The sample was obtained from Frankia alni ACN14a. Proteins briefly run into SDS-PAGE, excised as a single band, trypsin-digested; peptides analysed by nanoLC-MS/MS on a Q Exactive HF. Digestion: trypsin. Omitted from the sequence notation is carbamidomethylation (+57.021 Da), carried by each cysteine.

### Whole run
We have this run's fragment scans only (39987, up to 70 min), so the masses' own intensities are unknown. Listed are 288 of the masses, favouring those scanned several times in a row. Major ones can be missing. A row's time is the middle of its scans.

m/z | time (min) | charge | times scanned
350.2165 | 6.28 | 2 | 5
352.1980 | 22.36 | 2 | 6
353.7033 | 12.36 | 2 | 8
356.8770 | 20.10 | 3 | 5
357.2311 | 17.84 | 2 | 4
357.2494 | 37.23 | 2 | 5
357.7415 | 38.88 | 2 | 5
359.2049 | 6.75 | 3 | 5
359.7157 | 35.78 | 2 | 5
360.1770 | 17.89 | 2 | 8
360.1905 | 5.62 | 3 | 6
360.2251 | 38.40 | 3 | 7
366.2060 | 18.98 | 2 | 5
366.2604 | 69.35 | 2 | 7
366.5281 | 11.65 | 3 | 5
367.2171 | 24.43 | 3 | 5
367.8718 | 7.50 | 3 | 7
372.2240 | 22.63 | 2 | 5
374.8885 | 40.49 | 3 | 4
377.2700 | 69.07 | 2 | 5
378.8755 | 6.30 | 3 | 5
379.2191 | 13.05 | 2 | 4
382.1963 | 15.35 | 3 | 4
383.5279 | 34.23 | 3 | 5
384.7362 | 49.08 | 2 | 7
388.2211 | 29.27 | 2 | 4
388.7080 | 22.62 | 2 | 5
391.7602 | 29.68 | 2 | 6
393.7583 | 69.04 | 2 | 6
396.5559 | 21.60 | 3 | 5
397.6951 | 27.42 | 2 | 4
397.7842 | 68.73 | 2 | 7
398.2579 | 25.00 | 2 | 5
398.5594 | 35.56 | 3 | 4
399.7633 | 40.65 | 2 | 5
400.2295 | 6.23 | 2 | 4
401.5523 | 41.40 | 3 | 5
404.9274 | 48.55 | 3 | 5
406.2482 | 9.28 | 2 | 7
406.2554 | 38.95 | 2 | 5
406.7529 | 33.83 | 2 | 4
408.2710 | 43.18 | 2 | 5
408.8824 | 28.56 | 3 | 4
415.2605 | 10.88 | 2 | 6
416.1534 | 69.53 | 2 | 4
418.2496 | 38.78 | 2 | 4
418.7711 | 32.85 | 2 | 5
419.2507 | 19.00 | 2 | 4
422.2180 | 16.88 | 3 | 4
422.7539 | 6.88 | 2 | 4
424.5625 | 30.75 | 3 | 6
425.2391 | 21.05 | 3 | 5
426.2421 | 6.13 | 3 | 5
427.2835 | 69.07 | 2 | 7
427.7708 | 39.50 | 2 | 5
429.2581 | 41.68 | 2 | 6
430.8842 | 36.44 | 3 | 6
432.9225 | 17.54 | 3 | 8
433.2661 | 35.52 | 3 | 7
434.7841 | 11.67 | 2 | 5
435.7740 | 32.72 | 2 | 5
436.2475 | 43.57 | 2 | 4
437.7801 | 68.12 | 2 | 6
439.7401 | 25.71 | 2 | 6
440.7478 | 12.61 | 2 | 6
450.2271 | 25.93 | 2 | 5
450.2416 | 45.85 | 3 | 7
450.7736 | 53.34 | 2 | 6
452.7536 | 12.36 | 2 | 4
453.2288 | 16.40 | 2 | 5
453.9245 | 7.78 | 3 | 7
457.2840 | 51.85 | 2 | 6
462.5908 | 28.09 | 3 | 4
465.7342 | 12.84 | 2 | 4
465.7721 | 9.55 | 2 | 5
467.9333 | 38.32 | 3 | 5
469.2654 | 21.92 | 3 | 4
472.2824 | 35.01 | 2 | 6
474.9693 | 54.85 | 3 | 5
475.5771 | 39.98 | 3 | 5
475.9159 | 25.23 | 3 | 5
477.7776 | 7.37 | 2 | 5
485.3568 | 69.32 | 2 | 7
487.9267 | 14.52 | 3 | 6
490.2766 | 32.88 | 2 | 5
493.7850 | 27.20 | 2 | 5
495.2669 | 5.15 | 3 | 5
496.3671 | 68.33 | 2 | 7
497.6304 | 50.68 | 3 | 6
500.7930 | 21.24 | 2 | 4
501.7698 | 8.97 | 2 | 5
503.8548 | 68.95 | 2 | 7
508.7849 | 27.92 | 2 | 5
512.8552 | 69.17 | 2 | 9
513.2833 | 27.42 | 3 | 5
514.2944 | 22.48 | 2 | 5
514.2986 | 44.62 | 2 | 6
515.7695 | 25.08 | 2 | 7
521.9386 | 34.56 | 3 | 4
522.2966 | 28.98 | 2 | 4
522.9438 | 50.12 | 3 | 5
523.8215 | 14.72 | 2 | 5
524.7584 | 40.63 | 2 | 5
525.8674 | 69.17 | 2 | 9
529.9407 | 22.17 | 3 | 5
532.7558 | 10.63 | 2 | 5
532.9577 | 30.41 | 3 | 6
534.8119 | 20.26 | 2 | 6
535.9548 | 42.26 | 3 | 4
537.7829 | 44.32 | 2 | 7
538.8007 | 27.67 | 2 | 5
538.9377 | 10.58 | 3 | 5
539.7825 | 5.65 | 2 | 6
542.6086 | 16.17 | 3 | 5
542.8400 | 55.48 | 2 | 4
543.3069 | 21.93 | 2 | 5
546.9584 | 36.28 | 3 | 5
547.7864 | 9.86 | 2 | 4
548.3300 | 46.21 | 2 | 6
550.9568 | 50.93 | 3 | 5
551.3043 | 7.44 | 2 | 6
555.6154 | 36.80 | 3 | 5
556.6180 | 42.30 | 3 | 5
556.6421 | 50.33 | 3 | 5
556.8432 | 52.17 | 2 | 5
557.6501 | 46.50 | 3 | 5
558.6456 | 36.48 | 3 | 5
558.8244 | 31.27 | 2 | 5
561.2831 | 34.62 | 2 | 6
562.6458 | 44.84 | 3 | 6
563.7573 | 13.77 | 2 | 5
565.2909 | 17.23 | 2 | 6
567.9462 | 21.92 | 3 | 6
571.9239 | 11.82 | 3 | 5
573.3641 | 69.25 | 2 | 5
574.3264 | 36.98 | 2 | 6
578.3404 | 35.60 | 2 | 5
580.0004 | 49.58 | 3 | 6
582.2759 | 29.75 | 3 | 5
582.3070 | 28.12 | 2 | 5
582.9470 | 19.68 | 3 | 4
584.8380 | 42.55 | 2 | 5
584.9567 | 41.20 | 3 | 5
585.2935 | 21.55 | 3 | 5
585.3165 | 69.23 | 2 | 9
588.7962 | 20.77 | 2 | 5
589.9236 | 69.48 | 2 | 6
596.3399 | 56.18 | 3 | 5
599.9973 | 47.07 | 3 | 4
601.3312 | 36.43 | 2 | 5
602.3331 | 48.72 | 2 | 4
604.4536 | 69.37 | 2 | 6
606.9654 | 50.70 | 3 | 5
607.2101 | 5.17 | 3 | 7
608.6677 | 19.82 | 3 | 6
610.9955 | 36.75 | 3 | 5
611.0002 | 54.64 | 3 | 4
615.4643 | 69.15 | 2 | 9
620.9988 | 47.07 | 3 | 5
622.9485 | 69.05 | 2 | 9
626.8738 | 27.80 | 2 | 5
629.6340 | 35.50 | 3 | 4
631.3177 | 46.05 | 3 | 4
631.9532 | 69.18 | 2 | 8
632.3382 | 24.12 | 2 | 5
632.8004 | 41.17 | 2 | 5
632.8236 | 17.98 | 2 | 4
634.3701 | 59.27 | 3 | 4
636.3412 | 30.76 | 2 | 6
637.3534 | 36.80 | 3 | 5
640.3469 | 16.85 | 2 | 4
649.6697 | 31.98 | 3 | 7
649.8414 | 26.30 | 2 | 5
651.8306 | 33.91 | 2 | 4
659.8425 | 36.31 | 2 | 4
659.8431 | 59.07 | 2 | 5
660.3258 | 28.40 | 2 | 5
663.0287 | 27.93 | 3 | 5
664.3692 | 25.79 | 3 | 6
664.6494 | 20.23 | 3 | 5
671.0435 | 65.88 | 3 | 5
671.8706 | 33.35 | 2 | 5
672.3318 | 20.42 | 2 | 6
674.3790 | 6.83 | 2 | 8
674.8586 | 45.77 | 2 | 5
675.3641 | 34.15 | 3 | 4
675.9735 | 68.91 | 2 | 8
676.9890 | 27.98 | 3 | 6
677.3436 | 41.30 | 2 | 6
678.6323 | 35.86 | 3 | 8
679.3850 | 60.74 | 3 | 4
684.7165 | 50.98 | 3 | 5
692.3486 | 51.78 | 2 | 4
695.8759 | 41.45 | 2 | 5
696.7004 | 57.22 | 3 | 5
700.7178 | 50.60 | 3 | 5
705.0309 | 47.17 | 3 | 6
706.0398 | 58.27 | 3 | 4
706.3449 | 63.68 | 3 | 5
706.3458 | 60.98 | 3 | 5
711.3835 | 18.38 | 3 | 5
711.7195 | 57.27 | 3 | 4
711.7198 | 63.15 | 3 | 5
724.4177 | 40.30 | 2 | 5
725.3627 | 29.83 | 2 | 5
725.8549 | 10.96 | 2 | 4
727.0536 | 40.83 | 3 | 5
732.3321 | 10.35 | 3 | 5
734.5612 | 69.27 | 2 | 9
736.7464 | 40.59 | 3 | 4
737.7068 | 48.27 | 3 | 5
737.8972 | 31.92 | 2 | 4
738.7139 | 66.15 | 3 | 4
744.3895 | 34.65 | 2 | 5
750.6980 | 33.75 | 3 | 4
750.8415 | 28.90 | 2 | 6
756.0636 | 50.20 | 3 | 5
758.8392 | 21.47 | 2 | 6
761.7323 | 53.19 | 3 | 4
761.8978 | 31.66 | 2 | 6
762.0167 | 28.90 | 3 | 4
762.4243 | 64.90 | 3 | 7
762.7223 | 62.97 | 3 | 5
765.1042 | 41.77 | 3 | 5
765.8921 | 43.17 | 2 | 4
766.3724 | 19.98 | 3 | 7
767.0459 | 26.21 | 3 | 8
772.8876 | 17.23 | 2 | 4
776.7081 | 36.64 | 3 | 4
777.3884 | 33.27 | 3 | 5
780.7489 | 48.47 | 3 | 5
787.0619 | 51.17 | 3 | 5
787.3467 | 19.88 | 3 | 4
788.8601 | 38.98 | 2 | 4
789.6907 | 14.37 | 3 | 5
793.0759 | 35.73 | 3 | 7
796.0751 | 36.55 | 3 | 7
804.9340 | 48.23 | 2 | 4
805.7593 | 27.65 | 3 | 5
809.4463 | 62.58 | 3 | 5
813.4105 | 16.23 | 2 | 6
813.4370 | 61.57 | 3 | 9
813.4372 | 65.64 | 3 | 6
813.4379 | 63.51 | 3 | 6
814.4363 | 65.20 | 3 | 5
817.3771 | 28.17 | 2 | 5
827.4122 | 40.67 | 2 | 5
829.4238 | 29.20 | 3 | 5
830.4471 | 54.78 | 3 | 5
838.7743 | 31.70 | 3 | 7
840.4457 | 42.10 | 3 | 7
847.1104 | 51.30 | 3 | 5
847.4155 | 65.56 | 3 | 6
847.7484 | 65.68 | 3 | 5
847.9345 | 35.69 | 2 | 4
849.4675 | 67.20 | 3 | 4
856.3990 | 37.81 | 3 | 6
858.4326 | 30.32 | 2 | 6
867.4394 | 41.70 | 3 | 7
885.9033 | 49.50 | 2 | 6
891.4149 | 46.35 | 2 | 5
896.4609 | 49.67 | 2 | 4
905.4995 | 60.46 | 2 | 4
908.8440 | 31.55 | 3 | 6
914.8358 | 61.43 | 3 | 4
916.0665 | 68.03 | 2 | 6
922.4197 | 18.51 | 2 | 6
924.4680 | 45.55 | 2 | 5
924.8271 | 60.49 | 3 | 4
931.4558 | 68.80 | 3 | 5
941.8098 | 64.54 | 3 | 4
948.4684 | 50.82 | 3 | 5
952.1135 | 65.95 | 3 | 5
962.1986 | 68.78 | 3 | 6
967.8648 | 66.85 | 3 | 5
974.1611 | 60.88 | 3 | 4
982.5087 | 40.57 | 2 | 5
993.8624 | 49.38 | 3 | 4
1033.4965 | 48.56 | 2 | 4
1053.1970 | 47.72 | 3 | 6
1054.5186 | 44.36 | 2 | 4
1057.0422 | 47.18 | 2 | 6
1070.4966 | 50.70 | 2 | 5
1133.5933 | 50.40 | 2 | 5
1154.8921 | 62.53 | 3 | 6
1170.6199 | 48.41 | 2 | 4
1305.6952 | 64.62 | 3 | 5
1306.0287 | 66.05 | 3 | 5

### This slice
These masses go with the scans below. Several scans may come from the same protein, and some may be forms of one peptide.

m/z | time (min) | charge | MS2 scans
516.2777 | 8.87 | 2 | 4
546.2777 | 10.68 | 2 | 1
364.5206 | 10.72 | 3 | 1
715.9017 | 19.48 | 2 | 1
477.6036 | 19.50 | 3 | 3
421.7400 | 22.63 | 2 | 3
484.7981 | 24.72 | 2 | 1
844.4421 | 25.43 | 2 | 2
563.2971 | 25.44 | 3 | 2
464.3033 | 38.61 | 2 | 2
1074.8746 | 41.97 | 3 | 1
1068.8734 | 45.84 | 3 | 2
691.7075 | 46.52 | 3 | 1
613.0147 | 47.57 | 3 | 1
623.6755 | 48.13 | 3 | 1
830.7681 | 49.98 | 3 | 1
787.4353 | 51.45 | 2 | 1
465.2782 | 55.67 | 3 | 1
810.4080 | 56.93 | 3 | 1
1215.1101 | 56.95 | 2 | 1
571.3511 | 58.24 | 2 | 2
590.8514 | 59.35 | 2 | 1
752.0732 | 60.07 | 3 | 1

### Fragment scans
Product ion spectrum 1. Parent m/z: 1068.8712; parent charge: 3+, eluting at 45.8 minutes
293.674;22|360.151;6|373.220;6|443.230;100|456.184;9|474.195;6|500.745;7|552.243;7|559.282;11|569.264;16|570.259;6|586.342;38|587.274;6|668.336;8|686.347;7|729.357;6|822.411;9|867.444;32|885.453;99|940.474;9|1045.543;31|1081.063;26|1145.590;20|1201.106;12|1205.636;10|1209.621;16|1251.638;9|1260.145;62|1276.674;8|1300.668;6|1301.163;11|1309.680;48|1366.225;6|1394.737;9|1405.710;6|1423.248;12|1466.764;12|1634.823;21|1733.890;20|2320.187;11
Likeliest peptide: GSQSGGIVTQEAPIHVSNVMIVDPSDGRPTR
Posterior probability: 99%
Peak identities: 373.22 -> y3 +PTR, 586.34 -> y5 +GR, 293.67 -> y5^2, 885.45 -> y8 +PSD, 443.23 -> y8^2, 500.75 -> y9^2 +D, 822.41 -> y15^2, 940.47 -> y17^2 +HV, 1045.54 -> y19^2 +PI, 1081.06 -> y20^2 +A, 1145.59 -> y21^2 +E, 1209.62 -> y22^2 +Q, 1260.15 -> y23^2 +T, 1309.68 -> y24^2 +V, 1366.23 -> y25^2 +I, 1394.74 -> y26^2 +G, 1423.25 -> y27^2 +G, 1466.76 -> y28^2 +S, 360.15 -> b4, 474.20 -> b6 +GG, 587.27 -> b7 +I, 686.35 -> b8 +V, 2320.19 -> b23, 867.44 -> y8-H2O, 1201.11 -> y22-NH3^2, 1251.64 -> y23-NH3^2, 1300.67 -> y24-H2O^2, 1301.16 -> y24-NH3^2, 456.18 -> b6-H2O, 569.26 -> b7-H2O, 570.26 -> b7-NH3, 668.34 -> b8-H2O, 559.28 -> a7

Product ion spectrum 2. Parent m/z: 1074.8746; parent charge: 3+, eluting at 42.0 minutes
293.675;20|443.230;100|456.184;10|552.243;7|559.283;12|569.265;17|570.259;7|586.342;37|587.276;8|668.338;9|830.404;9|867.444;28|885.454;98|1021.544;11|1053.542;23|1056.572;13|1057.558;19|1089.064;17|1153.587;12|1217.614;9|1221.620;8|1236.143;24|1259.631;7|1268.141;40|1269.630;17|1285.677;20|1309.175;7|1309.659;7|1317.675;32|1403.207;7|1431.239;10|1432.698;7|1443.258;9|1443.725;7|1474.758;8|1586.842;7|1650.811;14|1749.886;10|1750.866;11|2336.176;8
Likeliest peptide: GSQSGGIVTQEAPIHVSNVM[+15.9949]IVDPSDGRPTR picked at isotope +2
Posterior probability: 90%
Peak identities: 586.34 -> y5, 293.68 -> y5^2, 885.45 -> y8 +PSD, 443.23 -> y8^2, 830.40 -> y15^2, 1053.54 -> y19^2, 1089.06 -> y20^2 +A, 1153.59 -> y21^2 +E, 1217.61 -> y22^2 +Q, 1268.14 -> y23^2 +T, 1317.68 -> y24^2 +V, 1431.24 -> y27^2 +GGI, 1474.76 -> y28^2 +S, 587.28 -> b7, 2336.18 -> b23, 867.44 -> y8-H2O, 1021.54 -> y19-CH4SO^2, 1236.14 -> y23-CH4SO^2, 1259.63 -> y23-NH3^2, 1285.68 -> y24-CH4SO^2, 1309.18 -> y24-NH3^2, 456.18 -> b6-H2O, 569.27 -> b7-H2O, 570.26 -> b7-NH3, 668.34 -> b8-H2O, 559.28 -> a7

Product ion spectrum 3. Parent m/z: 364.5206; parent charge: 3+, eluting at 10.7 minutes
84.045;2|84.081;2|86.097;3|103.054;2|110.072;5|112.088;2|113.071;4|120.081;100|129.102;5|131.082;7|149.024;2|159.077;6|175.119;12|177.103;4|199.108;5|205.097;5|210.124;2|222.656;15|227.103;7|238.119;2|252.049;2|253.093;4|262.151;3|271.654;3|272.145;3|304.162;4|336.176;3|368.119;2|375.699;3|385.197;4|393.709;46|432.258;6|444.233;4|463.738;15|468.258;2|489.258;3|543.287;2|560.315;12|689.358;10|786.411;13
Likeliest peptide: FGTPEQKER
Posterior probability: 99%
Peak identities: 175.12 -> y1 +R, 304.16 -> y2 +E, 432.26 -> y3 +K, 560.32 -> y4 +Q, 689.36 -> y5 +E, 786.41 -> y6 +P, 393.71 -> y6^2, 444.23 -> y7^2 +T, 205.10 -> b2 +FG, 543.29 -> y4-NH3, 271.65 -> y4-H2O^2, 272.15 -> y4-NH3^2, 336.18 -> y5-H2O^2, 385.20 -> y6-NH3^2, 463.74 -> y8-H2O^2, 177.10 -> a2, 131.08 -> internal-GT-CO, 159.08 -> internal-GT, 199.11 -> internal-TP, 227.10 -> internal-PE, 84.05 -> immonium E-H2O, 84.08 -> immonium K-NH3, 112.09 -> immonium R-NH3, 120.08 -> immonium F

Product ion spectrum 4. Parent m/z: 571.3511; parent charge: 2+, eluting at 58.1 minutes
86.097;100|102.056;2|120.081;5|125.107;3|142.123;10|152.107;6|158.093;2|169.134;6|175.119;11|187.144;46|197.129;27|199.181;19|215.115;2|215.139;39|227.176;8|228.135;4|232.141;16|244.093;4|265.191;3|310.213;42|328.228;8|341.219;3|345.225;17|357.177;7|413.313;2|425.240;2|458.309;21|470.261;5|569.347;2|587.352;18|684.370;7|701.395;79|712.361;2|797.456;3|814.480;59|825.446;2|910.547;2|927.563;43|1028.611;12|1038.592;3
Likeliest peptide: LTLLNEILGR
Posterior probability: 99%
Peak identities: 175.12 -> y1 +R, 232.14 -> y2 +G, 345.23 -> y3 +L, 458.31 -> y4 +I, 587.35 -> y5 +E, 701.40 -> y6 +N, 814.48 -> y7 +L, 927.56 -> y8 +L, 1028.61 -> y9 +T, 215.14 -> b2 +LT, 158.09 -> y1-NH3, 215.12 -> y2-NH3, 684.37 -> y6-NH3, 797.46 -> y7-NH3, 197.13 -> b2-H2O, 310.21 -> b3-H2O, 187.14 -> a2, 199.18 -> internal-LL-CO, 227.18 -> internal-LL, 228.14 -> internal-LN, 244.09 -> internal-NE, 341.22 -> internal-LLN, 357.18 -> internal-LNE, 470.26 -> internal-LLNE, 86.10 -> immonium L/I, 102.06 -> immonium E

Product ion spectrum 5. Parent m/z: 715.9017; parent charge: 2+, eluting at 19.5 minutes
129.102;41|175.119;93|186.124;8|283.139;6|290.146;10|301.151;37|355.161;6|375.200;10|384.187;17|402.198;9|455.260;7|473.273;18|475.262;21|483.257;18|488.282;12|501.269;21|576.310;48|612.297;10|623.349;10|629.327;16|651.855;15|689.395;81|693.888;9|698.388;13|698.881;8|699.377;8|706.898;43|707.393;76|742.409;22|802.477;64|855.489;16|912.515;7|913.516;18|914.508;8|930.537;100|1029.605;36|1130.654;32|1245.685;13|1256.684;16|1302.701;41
Likeliest peptide: KGDTVQIITGKDR
Posterior probability: 99%
Peak identities: 175.12 -> y1 +R, 290.15 -> y2 +D, 475.26 -> y4 +GK, 576.31 -> y5 +T, 689.40 -> y6 +I, 802.48 -> y7 +I, 930.54 -> y8 +Q, 1029.61 -> y9 +V, 1130.65 -> y10 +T, 1245.69 -> y11 +D, 623.35 -> y11^2, 1302.70 -> y12 +G, 651.86 -> y12^2, 186.12 -> b2 +KG, 301.15 -> b3 +D, 402.20 -> b4 +T, 501.27 -> b5 +V, 629.33 -> b6 +Q, 742.41 -> b7 +I, 855.49 -> b8 +I, 1256.68 -> b12, 913.52 -> y8-NH3, 283.14 -> b3-H2O, 384.19 -> b4-H2O, 483.26 -> b5-H2O, 612.30 -> b6-NH3, 473.27 -> a5, 706.90 -> precursor-H2O^2, 707.39 -> precursor-NH3^2

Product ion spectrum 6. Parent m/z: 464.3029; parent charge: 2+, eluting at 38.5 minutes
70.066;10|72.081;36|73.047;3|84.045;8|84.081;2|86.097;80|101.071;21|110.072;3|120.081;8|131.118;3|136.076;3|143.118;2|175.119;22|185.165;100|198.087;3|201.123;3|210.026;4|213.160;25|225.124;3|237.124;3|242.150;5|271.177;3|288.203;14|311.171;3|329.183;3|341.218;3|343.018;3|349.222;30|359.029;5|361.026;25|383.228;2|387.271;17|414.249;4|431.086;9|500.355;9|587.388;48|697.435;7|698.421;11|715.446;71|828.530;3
Likeliest peptide: VIQSIVLR
Posterior probability: 99%
Peak identities: 175.12 -> y1 +R, 288.20 -> y2 +L, 387.27 -> y3 +V, 500.36 -> y4 +I, 587.39 -> y5 +S, 715.45 -> y6 +Q, 828.53 -> y7 +I, 213.16 -> b2 +VI, 341.22 -> b3 +Q, 271.18 -> y2-NH3, 697.44 -> y6-H2O, 698.42 -> y6-NH3, 349.22 -> y6-H2O^2, 185.17 -> a2, 201.12 -> internal-SI, 242.15 -> internal-IQ, 311.17 -> internal-IQS-H2O, 329.18 -> internal-IQS, 72.08 -> immonium V, 84.05 -> immonium Q-NH3, 86.10 -> immonium L/I, 101.07 -> immonium Q

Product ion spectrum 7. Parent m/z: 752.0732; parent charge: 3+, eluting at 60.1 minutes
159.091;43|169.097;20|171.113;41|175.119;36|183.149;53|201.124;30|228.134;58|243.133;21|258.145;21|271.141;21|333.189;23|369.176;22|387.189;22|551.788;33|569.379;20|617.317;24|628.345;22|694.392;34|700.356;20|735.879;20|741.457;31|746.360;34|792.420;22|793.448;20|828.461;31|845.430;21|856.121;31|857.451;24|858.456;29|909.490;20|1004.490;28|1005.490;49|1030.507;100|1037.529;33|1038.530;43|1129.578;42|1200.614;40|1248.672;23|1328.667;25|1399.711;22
Likeliest peptide: VASGLEILAAQAVGQVEHFTGR picked at isotope +1
Posterior probability: 99%
Peak identities: 175.12 -> y1 +R, 333.19 -> y3 +TG, 617.32 -> y5 +HF, 746.36 -> y6 +E, 845.43 -> y7 +V, 1030.51 -> y9 +GQ, 1129.58 -> y10 +V, 1200.61 -> y11 +A, 1328.67 -> y12 +Q, 1399.71 -> y13 +A, 700.36 -> y13^2, 735.88 -> y14^2 +A, 792.42 -> y15^2 +L, 171.11 -> b2 +VA, 258.15 -> b3 +S, 228.13 -> internal-AVG, 271.14 -> internal-AAQ, 387.19 -> internal-SGLE

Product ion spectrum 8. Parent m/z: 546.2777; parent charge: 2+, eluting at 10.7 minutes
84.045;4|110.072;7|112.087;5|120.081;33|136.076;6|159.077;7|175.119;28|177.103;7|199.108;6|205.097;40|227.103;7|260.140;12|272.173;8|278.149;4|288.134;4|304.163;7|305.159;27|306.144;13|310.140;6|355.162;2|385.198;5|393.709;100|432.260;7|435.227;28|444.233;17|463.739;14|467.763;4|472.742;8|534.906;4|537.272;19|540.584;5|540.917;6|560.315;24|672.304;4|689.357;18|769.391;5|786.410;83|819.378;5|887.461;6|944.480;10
The same neutral mass as scan 3, at another charge and at about the same time. Shared peaks include scan 3's y1, y2, y3, y4, y5, y6, y6^2 and y7^2.
Likeliest peptide: FGTPEQKER
Posterior probability: 99%
Peak identities: 175.12 -> y1 +R, 304.16 -> y2 +E, 432.26 -> y3 +K, 560.32 -> y4 +Q, 689.36 -> y5 +E, 786.41 -> y6 +P, 393.71 -> y6^2, 887.46 -> y7 +T, 444.23 -> y7^2, 944.48 -> y8 +G, 472.74 -> y8^2, 205.10 -> b2 +FG, 306.14 -> b3 +T, 769.39 -> y6-NH3, 385.20 -> y6-NH3^2, 435.23 -> y7-H2O^2, 463.74 -> y8-H2O^2, 288.13 -> b3-H2O, 177.10 -> a2, 278.15 -> a3, 537.27 -> precursor-H2O^2, 159.08 -> internal-GT, 199.11 -> internal-TP, 227.10 -> internal-PE, 355.16 -> internal-PEQ, 84.05 -> immonium E-H2O, 112.09 -> immonium R-NH3, 120.08 -> immonium F

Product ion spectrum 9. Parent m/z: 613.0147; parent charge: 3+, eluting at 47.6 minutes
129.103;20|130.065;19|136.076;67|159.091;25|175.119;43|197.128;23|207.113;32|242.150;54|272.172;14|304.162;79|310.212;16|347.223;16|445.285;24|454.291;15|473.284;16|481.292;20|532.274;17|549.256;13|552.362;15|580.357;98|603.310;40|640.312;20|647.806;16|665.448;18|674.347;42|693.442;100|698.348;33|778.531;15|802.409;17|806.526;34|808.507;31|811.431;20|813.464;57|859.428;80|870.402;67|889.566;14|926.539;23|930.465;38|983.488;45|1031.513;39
Likeliest peptide: RVPAGVLLTAGQAALDER
Posterior probability: 99%
Peak identities: 175.12 -> y1 +R, 304.16 -> y2 +E, 532.27 -> y4 +LD, 603.31 -> y5 +A, 674.35 -> y6 +A, 802.41 -> y7 +Q, 859.43 -> y8 +G, 930.47 -> y9 +A, 1031.51 -> y10 +T, 481.29 -> b5, 580.36 -> b6 +V, 693.44 -> b7 +L, 347.22 -> b7^2, 806.53 -> b8 +L, 454.29 -> b9^2 +T, 889.57 -> b9-H2O, 445.29 -> b9-H2O^2, 552.36 -> a6, 665.45 -> a7, 778.53 -> a8, 197.13 -> internal-VP

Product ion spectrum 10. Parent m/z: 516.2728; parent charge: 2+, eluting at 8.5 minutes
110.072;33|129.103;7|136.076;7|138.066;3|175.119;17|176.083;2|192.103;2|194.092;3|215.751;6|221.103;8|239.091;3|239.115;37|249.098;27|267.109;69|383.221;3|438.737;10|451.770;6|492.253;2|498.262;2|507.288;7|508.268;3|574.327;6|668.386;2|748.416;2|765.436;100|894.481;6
Likeliest peptide: HEPGHSLVR
Posterior probability: 99%
Peak identities: 175.12 -> y1 +R, 668.39 -> y6, 765.44 -> y7 +P, 383.22 -> y7^2, 894.48 -> y8 +E, 267.11 -> b2 +HE, 748.42 -> y7-NH3, 438.74 -> y8-H2O^2, 249.10 -> b2-H2O, 239.12 -> a2, 492.25 -> internal-PGHSL, 110.07 -> immonium H

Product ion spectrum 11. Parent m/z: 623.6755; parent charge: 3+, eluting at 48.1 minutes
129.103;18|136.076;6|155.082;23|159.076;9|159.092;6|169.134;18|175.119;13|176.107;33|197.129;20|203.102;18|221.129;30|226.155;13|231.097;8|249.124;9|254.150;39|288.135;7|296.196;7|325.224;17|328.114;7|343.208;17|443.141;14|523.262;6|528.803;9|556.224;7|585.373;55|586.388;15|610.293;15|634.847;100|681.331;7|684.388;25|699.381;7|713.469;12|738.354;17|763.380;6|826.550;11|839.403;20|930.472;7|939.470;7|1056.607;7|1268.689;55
Likeliest peptide: FTGPVVPDDDLKPVLTR
Posterior probability: 99%
Peak identities: 175.12 -> y1 +R, 585.37 -> y5, 713.47 -> y6 +K, 826.55 -> y7 +L, 1056.61 -> y9 +DD, 528.80 -> y9^2, 1268.69 -> y11 +PD, 634.85 -> y11^2, 684.39 -> y12^2 +V, 249.12 -> b2 +FT, 288.14 -> b3-H2O, 221.13 -> a2, 155.08 -> internal-GP, 159.08 -> internal-TG, 169.13 -> internal-PV-CO, 197.13 -> internal-PV, 226.16 -> internal-KP, 254.15 -> internal-GPV, 296.20 -> internal-PVV, 325.22 -> internal-KPV, 328.11 -> internal-PDD, 443.14 -> internal-PDDD, 556.22 -> internal-PDDDL

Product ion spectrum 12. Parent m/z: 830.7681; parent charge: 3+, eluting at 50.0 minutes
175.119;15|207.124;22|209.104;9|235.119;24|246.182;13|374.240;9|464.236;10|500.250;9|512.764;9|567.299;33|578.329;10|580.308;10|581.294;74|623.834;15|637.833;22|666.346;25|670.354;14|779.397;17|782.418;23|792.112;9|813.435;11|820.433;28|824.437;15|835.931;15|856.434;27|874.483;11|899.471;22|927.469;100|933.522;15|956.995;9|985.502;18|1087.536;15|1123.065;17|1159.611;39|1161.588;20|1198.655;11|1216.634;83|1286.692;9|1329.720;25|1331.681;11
Likeliest peptide: VRDEGLWAPHLGPELGGQGFGAVK
Posterior probability: 99%
Peak identities: 246.18 -> y2 +VK, 374.24 -> y4 +GA, 578.33 -> y6 +GF, 820.43 -> y9 +GGQ, 933.52 -> y10 +L, 1159.61 -> y12 +PE, 580.31 -> y12^2, 1216.63 -> y13 +G, 1329.72 -> y14 +L, 782.42 -> y16^2 +PH, 500.25 -> b4, 670.35 -> b6 +GL, 856.43 -> b7 +W, 927.47 -> b8 +A, 464.24 -> b8^2, 512.76 -> b9^2 +P, 1161.59 -> b10 +H, 581.29 -> b10^2, 637.83 -> b11^2 +L, 1331.68 -> b12 +G, 666.35 -> b12^2, 779.40 -> b14^2 +PE, 835.93 -> b15^2 +L, 957.00 -> b18^2 +GGQ, 985.50 -> b19^2 +G, 1087.54 -> b21^2 +FG, 1123.07 -> b22^2 +A, 899.47 -> a8, 207.12 -> internal-PH-CO, 235.12 -> internal-PH

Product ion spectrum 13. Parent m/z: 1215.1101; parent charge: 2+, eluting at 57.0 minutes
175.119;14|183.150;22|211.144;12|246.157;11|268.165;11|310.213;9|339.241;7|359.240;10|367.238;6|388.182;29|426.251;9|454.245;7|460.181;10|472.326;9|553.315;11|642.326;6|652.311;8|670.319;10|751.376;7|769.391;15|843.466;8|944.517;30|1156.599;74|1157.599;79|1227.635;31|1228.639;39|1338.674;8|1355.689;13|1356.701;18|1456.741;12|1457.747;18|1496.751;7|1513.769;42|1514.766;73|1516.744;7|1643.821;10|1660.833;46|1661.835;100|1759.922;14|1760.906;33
Likeliest peptide: TDWGPIVFGTQAPDTGNAEIIAR
Posterior probability: 99%
Peak identities: 175.12 -> y1 +R, 246.16 -> y2 +A, 359.24 -> y3 +I, 472.33 -> y4 +I, 843.47 -> y8, 944.52 -> y9 +T, 1156.60 -> y11 +PD, 1227.64 -> y12 +A, 1355.69 -> y13 +Q, 1456.74 -> y14 +T, 1513.77 -> y15 +G, 1660.83 -> y16 +F, 460.18 -> b4, 670.32 -> b6 +PI, 769.39 -> b7 +V, 1338.67 -> y13-NH3, 652.31 -> b6-H2O, 751.38 -> b7-H2O, 642.33 -> a6, 183.15 -> internal-PI-CO, 211.14 -> internal-PI, 268.17 -> internal-GPI, 310.21 -> internal-PIV, 454.25 -> internal-WGPI, 1157.60 -> y11 isotope, 1228.64 -> y12 isotope, 1356.70 -> y13 isotope, 1457.75 -> y14 isotope, 1514.77 -> y15 isotope

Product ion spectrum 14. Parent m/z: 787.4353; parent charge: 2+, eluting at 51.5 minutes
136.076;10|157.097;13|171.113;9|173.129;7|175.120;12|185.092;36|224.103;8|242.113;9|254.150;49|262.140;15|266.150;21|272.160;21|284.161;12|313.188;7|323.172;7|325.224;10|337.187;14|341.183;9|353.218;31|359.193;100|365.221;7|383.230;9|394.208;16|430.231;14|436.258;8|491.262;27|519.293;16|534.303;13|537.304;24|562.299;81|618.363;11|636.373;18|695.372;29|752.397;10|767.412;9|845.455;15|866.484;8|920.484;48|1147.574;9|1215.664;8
Likeliest peptide: VATVPSVPAGPPAAPSGV
Posterior probability: 90%
Peak identities: 262.14 -> y3 +SGV, 359.19 -> y4 +P, 430.23 -> y5 +A, 695.37 -> y8 +PPA, 752.40 -> y9 +G, 920.48 -> y11 +PA, 171.11 -> b2 +VA, 272.16 -> b3 +T, 1215.66 -> b14, 157.10 -> y2-H2O, 341.18 -> y4-H2O, 254.15 -> b3-H2O, 353.22 -> b4-H2O, 537.30 -> b6-H2O, 636.37 -> b7-H2O, 185.09 -> internal-PS, 224.10 -> internal-PSG-H2O, 242.11 -> internal-PSG, 266.15 -> internal-PPA, 284.16 -> internal-VPS, 323.17 -> internal-PAGP, 337.19 -> internal-PPAA, 383.23 -> internal-VPSV, 491.26 -> internal-PAGPPA

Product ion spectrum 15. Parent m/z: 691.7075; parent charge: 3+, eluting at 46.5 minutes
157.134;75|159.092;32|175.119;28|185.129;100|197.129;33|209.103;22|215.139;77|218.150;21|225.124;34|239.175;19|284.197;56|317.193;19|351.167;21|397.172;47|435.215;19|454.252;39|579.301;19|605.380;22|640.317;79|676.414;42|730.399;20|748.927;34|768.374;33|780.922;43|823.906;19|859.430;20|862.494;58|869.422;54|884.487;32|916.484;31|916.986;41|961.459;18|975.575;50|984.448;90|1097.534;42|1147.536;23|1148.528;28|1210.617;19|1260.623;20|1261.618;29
Likeliest peptide: LAVLHAAWLIDTQGEHAAR picked at isotope +1
Posterior probability: 99%
Peak identities: 175.12 -> y1 +R, 317.19 -> y3 +AA, 454.25 -> y4 +H, 640.32 -> y6 +GE, 768.37 -> y7 +Q, 869.42 -> y8 +T, 435.22 -> y8^2, 984.45 -> y9 +D, 1097.53 -> y10 +I, 1210.62 -> y11 +L, 185.13 -> b2 +LA, 284.20 -> b3 +V, 605.38 -> b6 +LHA, 676.41 -> b7 +A, 862.49 -> b8 +W, 975.58 -> b9 +L, 157.13 -> a2, 209.10 -> internal-HA, 159.09 -> immonium W

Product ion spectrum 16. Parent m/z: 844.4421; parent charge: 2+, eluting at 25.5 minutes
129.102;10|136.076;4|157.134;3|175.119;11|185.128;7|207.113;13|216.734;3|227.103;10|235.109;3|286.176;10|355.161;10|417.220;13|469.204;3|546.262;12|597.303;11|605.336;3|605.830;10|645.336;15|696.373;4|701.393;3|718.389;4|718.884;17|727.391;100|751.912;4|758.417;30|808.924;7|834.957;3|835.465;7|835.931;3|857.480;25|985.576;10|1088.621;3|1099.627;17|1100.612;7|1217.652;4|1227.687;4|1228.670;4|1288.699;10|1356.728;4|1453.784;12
Likeliest peptide: AYPEQNKVLVEGANR
Posterior probability: 99%
Peak identities: 175.12 -> y1 +R, 417.22 -> y4 +GAN, 546.26 -> y5 +E, 645.34 -> y6 +V, 758.42 -> y7 +L, 857.48 -> y8 +V, 985.58 -> y9 +K, 1099.63 -> y10 +N, 1227.69 -> y11 +Q, 1356.73 -> y12 +E, 1453.78 -> y13 +P, 727.39 -> y13^2, 808.92 -> y14^2 +Y, 235.11 -> b2 +AY, 605.34 -> y11-H2O^2, 605.83 -> y11-NH3^2, 718.39 -> y13-H2O^2, 718.88 -> y13-NH3^2, 207.11 -> a2, 835.93 -> precursor-NH3^2, 227.10 -> internal-PE, 355.16 -> internal-PEQ, 469.20 -> internal-PEQN, 597.30 -> internal-PEQNK, 696.37 -> internal-PEQNKV, 136.08 -> immonium Y

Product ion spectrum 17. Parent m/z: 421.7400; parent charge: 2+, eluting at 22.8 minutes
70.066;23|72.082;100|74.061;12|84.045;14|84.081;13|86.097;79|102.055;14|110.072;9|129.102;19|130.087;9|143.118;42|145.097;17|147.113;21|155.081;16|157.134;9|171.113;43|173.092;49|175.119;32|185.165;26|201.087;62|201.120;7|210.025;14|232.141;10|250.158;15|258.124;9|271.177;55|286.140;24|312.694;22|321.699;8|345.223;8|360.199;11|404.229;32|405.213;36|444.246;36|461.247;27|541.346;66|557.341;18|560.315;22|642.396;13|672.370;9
Likeliest peptide: AETPGLVR
Posterior probability: 85%
Peak identities: 175.12 -> y1 +R, 541.35 -> y5, 271.18 -> y5^2, 642.40 -> y6 +T, 321.70 -> y6^2, 201.09 -> b2 +AE, 312.69 -> y6-H2O^2, 173.09 -> a2, 143.12 -> internal-GL-CO, 155.08 -> internal-PG, 171.11 -> internal-GL, 70.07 -> immonium P, 72.08 -> immonium V, 74.06 -> immonium T, 84.05 -> immonium E-H2O, 86.10 -> immonium L/I, 102.06 -> immonium E

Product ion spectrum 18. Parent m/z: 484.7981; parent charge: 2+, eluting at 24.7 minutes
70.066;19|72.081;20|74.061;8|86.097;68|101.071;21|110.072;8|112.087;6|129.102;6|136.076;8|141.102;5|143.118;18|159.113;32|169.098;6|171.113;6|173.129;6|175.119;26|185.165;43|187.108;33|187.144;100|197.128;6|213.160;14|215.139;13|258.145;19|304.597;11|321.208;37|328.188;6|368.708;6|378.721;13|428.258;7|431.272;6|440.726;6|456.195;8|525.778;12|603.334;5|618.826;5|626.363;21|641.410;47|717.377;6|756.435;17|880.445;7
Likeliest peptide: IVDPLKQR
Posterior probability: 99%
Peak identities: 175.12 -> y1 +R, 431.27 -> y3 +KQ, 641.41 -> y5 +PL, 321.21 -> y5^2, 756.44 -> y6 +D, 378.72 -> y6^2, 428.26 -> y7^2 +V, 213.16 -> b2 +IV, 328.19 -> b3 +D, 185.17 -> a2, 70.07 -> immonium P, 72.08 -> immonium V, 86.10 -> immonium L/I, 101.07 -> immonium Q, 112.09 -> immonium R-NH3

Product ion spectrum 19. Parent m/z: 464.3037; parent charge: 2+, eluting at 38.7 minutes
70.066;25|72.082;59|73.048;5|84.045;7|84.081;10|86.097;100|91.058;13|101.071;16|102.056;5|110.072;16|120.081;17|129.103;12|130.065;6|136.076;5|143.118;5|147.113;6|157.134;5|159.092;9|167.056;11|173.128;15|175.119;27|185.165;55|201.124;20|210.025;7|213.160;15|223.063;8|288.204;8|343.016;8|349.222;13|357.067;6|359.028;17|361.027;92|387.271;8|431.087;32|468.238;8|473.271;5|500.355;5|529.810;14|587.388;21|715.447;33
Same precursor as scan 6 and at about the same time. Recurring here: scan 6's b2, y1, y2, y3, y4, y5 and y6.
Likeliest peptide: VIQSIVLR
Posterior probability: 99%
Peak identities: 175.12 -> y1 +R, 288.20 -> y2 +L, 387.27 -> y3 +V, 500.36 -> y4 +I, 587.39 -> y5 +S, 715.45 -> y6 +Q, 213.16 -> b2 +VI, 349.22 -> y6-H2O^2, 185.17 -> a2, 173.13 -> internal-SI-CO, 201.12 -> internal-SI, 72.08 -> immonium V, 84.05 -> immonium Q-NH3, 86.10 -> immonium L/I, 101.07 -> immonium Q

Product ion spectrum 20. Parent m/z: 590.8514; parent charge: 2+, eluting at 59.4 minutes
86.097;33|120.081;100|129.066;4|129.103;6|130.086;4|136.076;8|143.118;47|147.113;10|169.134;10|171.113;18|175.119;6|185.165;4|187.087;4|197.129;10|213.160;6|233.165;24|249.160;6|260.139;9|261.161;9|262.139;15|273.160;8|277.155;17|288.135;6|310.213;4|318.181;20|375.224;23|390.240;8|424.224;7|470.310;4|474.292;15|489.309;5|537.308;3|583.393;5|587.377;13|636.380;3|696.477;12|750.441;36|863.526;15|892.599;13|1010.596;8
Likeliest peptide: GLFLYLVLDK
Posterior probability: 99%
Peak identities: 147.11 -> y1 +K, 262.14 -> y2 +D, 375.22 -> y3 +L, 474.29 -> y4 +V, 587.38 -> y5 +L, 750.44 -> y6 +Y, 863.53 -> y7 +L, 1010.60 -> y8 +F, 171.11 -> b2 +GL, 318.18 -> b3 +F, 129.10 -> y1-H2O, 130.09 -> y1-NH3, 143.12 -> a2, 185.17 -> internal-LV-CO, 213.16 -> internal-LV, 233.17 -> internal-LF-CO, 249.16 -> internal-LY-CO, 261.16 -> internal-LF, 277.16 -> internal-LY, 390.24 -> internal-LYL, 424.22 -> internal-FLY, 489.31 -> internal-LYLV, 537.31 -> internal-LFLY, 86.10 -> immonium L/I, 120.08 -> immonium F, 136.08 -> immonium Y

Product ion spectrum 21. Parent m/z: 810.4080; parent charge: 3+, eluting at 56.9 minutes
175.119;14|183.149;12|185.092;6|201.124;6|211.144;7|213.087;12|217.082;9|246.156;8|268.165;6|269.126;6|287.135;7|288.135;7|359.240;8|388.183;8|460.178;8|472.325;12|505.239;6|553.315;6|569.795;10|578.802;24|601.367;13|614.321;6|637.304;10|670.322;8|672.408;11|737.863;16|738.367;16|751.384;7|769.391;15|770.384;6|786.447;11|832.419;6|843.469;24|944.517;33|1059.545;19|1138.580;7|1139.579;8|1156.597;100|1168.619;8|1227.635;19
Same neutral mass as scan 13, at another charge and at about the same time. Shared peaks include that scan's y1, y2, y3, y4, y8, y9, y11 and y12.
Likeliest peptide: TDWGPIVFGTQAPDTGNAEIIAR
Posterior probability: 99%
Peak identities: 175.12 -> y1 +R, 246.16 -> y2 +A, 359.24 -> y3 +I, 472.33 -> y4 +I, 601.37 -> y5 +E, 672.41 -> y6 +A, 786.45 -> y7 +N, 843.47 -> y8 +G, 944.52 -> y9 +T, 1059.55 -> y10 +D, 1156.60 -> y11 +P, 578.80 -> y11^2, 1227.64 -> y12 +A, 614.32 -> y12^2, 217.08 -> b2 +TD, 670.32 -> b6, 769.39 -> b7 +V, 1138.58 -> y11-H2O, 1139.58 -> y11-NH3, 569.80 -> y11-H2O^2, 751.38 -> b7-H2O, 183.15 -> internal-PI-CO, 185.09 -> internal-PD-CO, 211.14 -> internal-PI, 213.09 -> internal-PD, 268.17 -> internal-GPI, 269.13 -> internal-GTQ-H2O, 287.14 -> internal-GTQ

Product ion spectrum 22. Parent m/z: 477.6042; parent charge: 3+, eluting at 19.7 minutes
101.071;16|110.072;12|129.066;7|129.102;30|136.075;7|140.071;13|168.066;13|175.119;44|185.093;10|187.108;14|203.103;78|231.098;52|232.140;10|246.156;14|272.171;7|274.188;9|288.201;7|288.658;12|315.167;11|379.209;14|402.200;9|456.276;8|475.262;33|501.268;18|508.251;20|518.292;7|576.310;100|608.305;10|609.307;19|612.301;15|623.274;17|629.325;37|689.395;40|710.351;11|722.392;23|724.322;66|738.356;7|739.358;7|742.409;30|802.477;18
Same neutral mass as scan 5, in a different charge state and at about the same time. Shared peaks include scan 5's b5, b6, b7, y1, y4, y5, y6 and y7.
Likeliest peptide: KGDTVQIITGKDR
Posterior probability: 99%
Peak identities: 175.12 -> y1 +R, 475.26 -> y4 +GKD, 576.31 -> y5 +T, 288.66 -> y5^2, 689.40 -> y6 +I, 802.48 -> y7 +I, 402.20 -> b4, 501.27 -> b5 +V, 629.33 -> b6 +Q, 315.17 -> b6^2, 742.41 -> b7 +I, 612.30 -> b6-NH3, 101.07 -> immonium Q

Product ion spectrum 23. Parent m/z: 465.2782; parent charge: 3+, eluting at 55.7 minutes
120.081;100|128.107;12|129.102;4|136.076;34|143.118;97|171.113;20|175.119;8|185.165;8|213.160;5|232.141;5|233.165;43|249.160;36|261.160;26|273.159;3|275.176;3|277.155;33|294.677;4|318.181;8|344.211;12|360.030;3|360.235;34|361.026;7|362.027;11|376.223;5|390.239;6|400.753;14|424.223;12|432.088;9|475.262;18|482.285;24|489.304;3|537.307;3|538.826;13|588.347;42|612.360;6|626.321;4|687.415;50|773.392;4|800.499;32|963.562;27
Against scan 20, the neutral mass is about 213.12 Da heavier. The peaks in common include scan 20's b2 and b3. Shifted by that mass: that scan's y1 to 360.24 (y3 here), y2 to 475.26 (y4 here), y3 to 588.35 (y5 here), y4 to 687.42 (y6 here), y5 to 800.50 (y7 here).
Likeliest peptide: GLFLYLVLDKGR
Posterior probability: 99%
Peak identities: 175.12 -> y1 +R, 232.14 -> y2 +G, 360.24 -> y3 +K, 475.26 -> y4 +D, 588.35 -> y5 +L, 294.68 -> y5^2, 687.42 -> y6 +V, 344.21 -> y6^2, 800.50 -> y7 +L, 400.75 -> y7^2, 963.56 -> y8 +Y, 482.29 -> y8^2, 538.83 -> y9^2 +L, 612.36 -> y10^2 +F, 171.11 -> b2 +GL, 318.18 -> b3 +F, 143.12 -> a2, 185.17 -> internal-LV-CO, 213.16 -> internal-LV, 233.17 -> internal-LF-CO, 249.16 -> internal-LY-CO, 261.16 -> internal-LF, 277.16 -> internal-LY, 376.22 -> internal-YLV, 390.24 -> internal-LYL, 424.22 -> internal-FLY, 489.30 -> internal-LYLV, 537.31 -> internal-LFLY, 120.08 -> immonium F, 136.08 -> immonium Y

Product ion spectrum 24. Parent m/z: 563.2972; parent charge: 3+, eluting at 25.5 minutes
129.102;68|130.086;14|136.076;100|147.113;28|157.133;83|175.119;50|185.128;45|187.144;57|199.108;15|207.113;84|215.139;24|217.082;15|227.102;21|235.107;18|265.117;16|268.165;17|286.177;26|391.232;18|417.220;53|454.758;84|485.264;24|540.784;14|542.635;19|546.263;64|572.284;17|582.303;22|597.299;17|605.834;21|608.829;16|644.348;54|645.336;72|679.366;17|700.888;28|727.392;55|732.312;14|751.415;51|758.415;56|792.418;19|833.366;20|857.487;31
The same neutral mass as scan 16, at another charge and at about the same time. Shared peaks include scan 16's b2, y1, y4, y5, y6, y7, y8 and y13^2.
Likeliest peptide: AYPEQNKVLVEGANR
Posterior probability: 99%
Peak identities: 175.12 -> y1 +R, 417.22 -> y4 +GAN, 546.26 -> y5 +E, 645.34 -> y6 +V, 758.42 -> y7 +L, 857.49 -> y8 +V, 727.39 -> y13^2, 485.26 -> y13^3, 235.11 -> b2 +AY, 605.83 -> y11-NH3^2, 207.11 -> a2, 199.11 -> internal-PE-CO, 227.10 -> internal-PE, 597.30 -> internal-PEQNK, 136.08 -> immonium Y

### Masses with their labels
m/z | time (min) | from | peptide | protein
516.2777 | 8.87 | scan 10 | HEPGHSLVR | Acyl-CoA dehydrogenase (Q0RJV6)
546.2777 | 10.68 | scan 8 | FGTPEQKER | Acyl-CoA dehydrogenase (Q0RJV6)
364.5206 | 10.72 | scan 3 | FGTPEQKER | Acyl-CoA dehydrogenase (Q0RJV6)
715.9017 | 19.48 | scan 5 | KGDTVQIITGKDR | rplX
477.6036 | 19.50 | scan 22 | KGDTVQIITGKDR | rplX
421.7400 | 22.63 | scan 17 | AETPGLVR | Thiol:disulfide interchange protein helX (Cytochrome c biogenesis protein helX) (Q0RRZ9)
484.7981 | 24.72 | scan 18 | IVDPLKQR | Acyl-CoA dehydrogenase (Q0RJV6)
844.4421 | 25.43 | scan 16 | AYPEQNKVLVEGANR | rplX
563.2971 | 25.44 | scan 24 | AYPEQNKVLVEGANR | rplX
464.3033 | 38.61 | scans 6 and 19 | VIQSIVLR | Acyl-CoA dehydrogenase (Q0RJV6)
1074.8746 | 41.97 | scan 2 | GSQSGGIVTQEAPIHVSNVM[+15.9949]IVDPSDGRPTR picked at isotope +2 | rplX
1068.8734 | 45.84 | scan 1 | GSQSGGIVTQEAPIHVSNVMIVDPSDGRPTR | rplX
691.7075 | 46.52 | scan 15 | LAVLHAAWLIDTQGEHAAR picked at isotope +1 | Acyl-CoA dehydrogenase (Q0RJV6)
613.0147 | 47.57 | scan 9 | RVPAGVLLTAGQAALDER | aroE
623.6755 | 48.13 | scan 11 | FTGPVVPDDDLKPVLTR | Thiol:disulfide interchange protein helX (Cytochrome c biogenesis protein helX) (Q0RRZ9)
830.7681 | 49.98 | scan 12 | VRDEGLWAPHLGPELGGQGFGAVK | Acyl-CoA dehydrogenase (Q0RJV6)
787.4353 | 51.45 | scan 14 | VATVPSVPAGPPAAPSGV | Acyl-CoA dehydrogenase (Q0RJV6)
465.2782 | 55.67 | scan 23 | GLFLYLVLDKGR | Uncharacterized protein (Q0RE41)
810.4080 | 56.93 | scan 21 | TDWGPIVFGTQAPDTGNAEIIAR | Acyl-CoA dehydrogenase (Q0RJV6)
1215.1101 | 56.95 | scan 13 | TDWGPIVFGTQAPDTGNAEIIAR | Acyl-CoA dehydrogenase (Q0RJV6)
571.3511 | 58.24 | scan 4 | LTLLNEILGR | Acyl-CoA dehydrogenase (Q0RJV6)
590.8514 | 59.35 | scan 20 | GLFLYLVLDK | Uncharacterized protein (Q0RE41)
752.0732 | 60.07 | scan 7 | VASGLEILAAQAVGQVEHFTGR picked at isotope +1 | aroE

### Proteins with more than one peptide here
- Scans 1, 2, 5, 16, 22 and 24: 3 peptides of Large ribosomal subunit protein uL24 (rplX, Q0RRR0). These scans cover residues 10-22, 31-45 and 58-88 of its 110 residues.
- Scans 3, 4, 6, 8, 10, 12, 13, 14, 15, 18, 19 and 21: 9 peptides of Acyl-CoA dehydrogenase (FRAAL3561, Q0RJV6). These scans cover residues 48-121, 220-228, 312-330, 343-350 and 425-442 of its 442 residues.
- Scans 7 and 9: 2 peptides of Shikimate 5-dehydrogenase (aroE, Q0RF68). These scans cover residues 231-270 of its 287 residues.
- Scans 11 and 17: 2 peptides of Thiol:disulfide interchange protein helX (Cytochrome c biogenesis protein helX) (FRAAL1001, Q0RRZ9). These scans cover residues 80-87 and 155-171 of its 176 residues.
- Scans 20 and 23: 2 peptides of Uncharacterized protein (FRAAL5638, Q0RE41). These scans cover residues 82-93 of its 112 residues.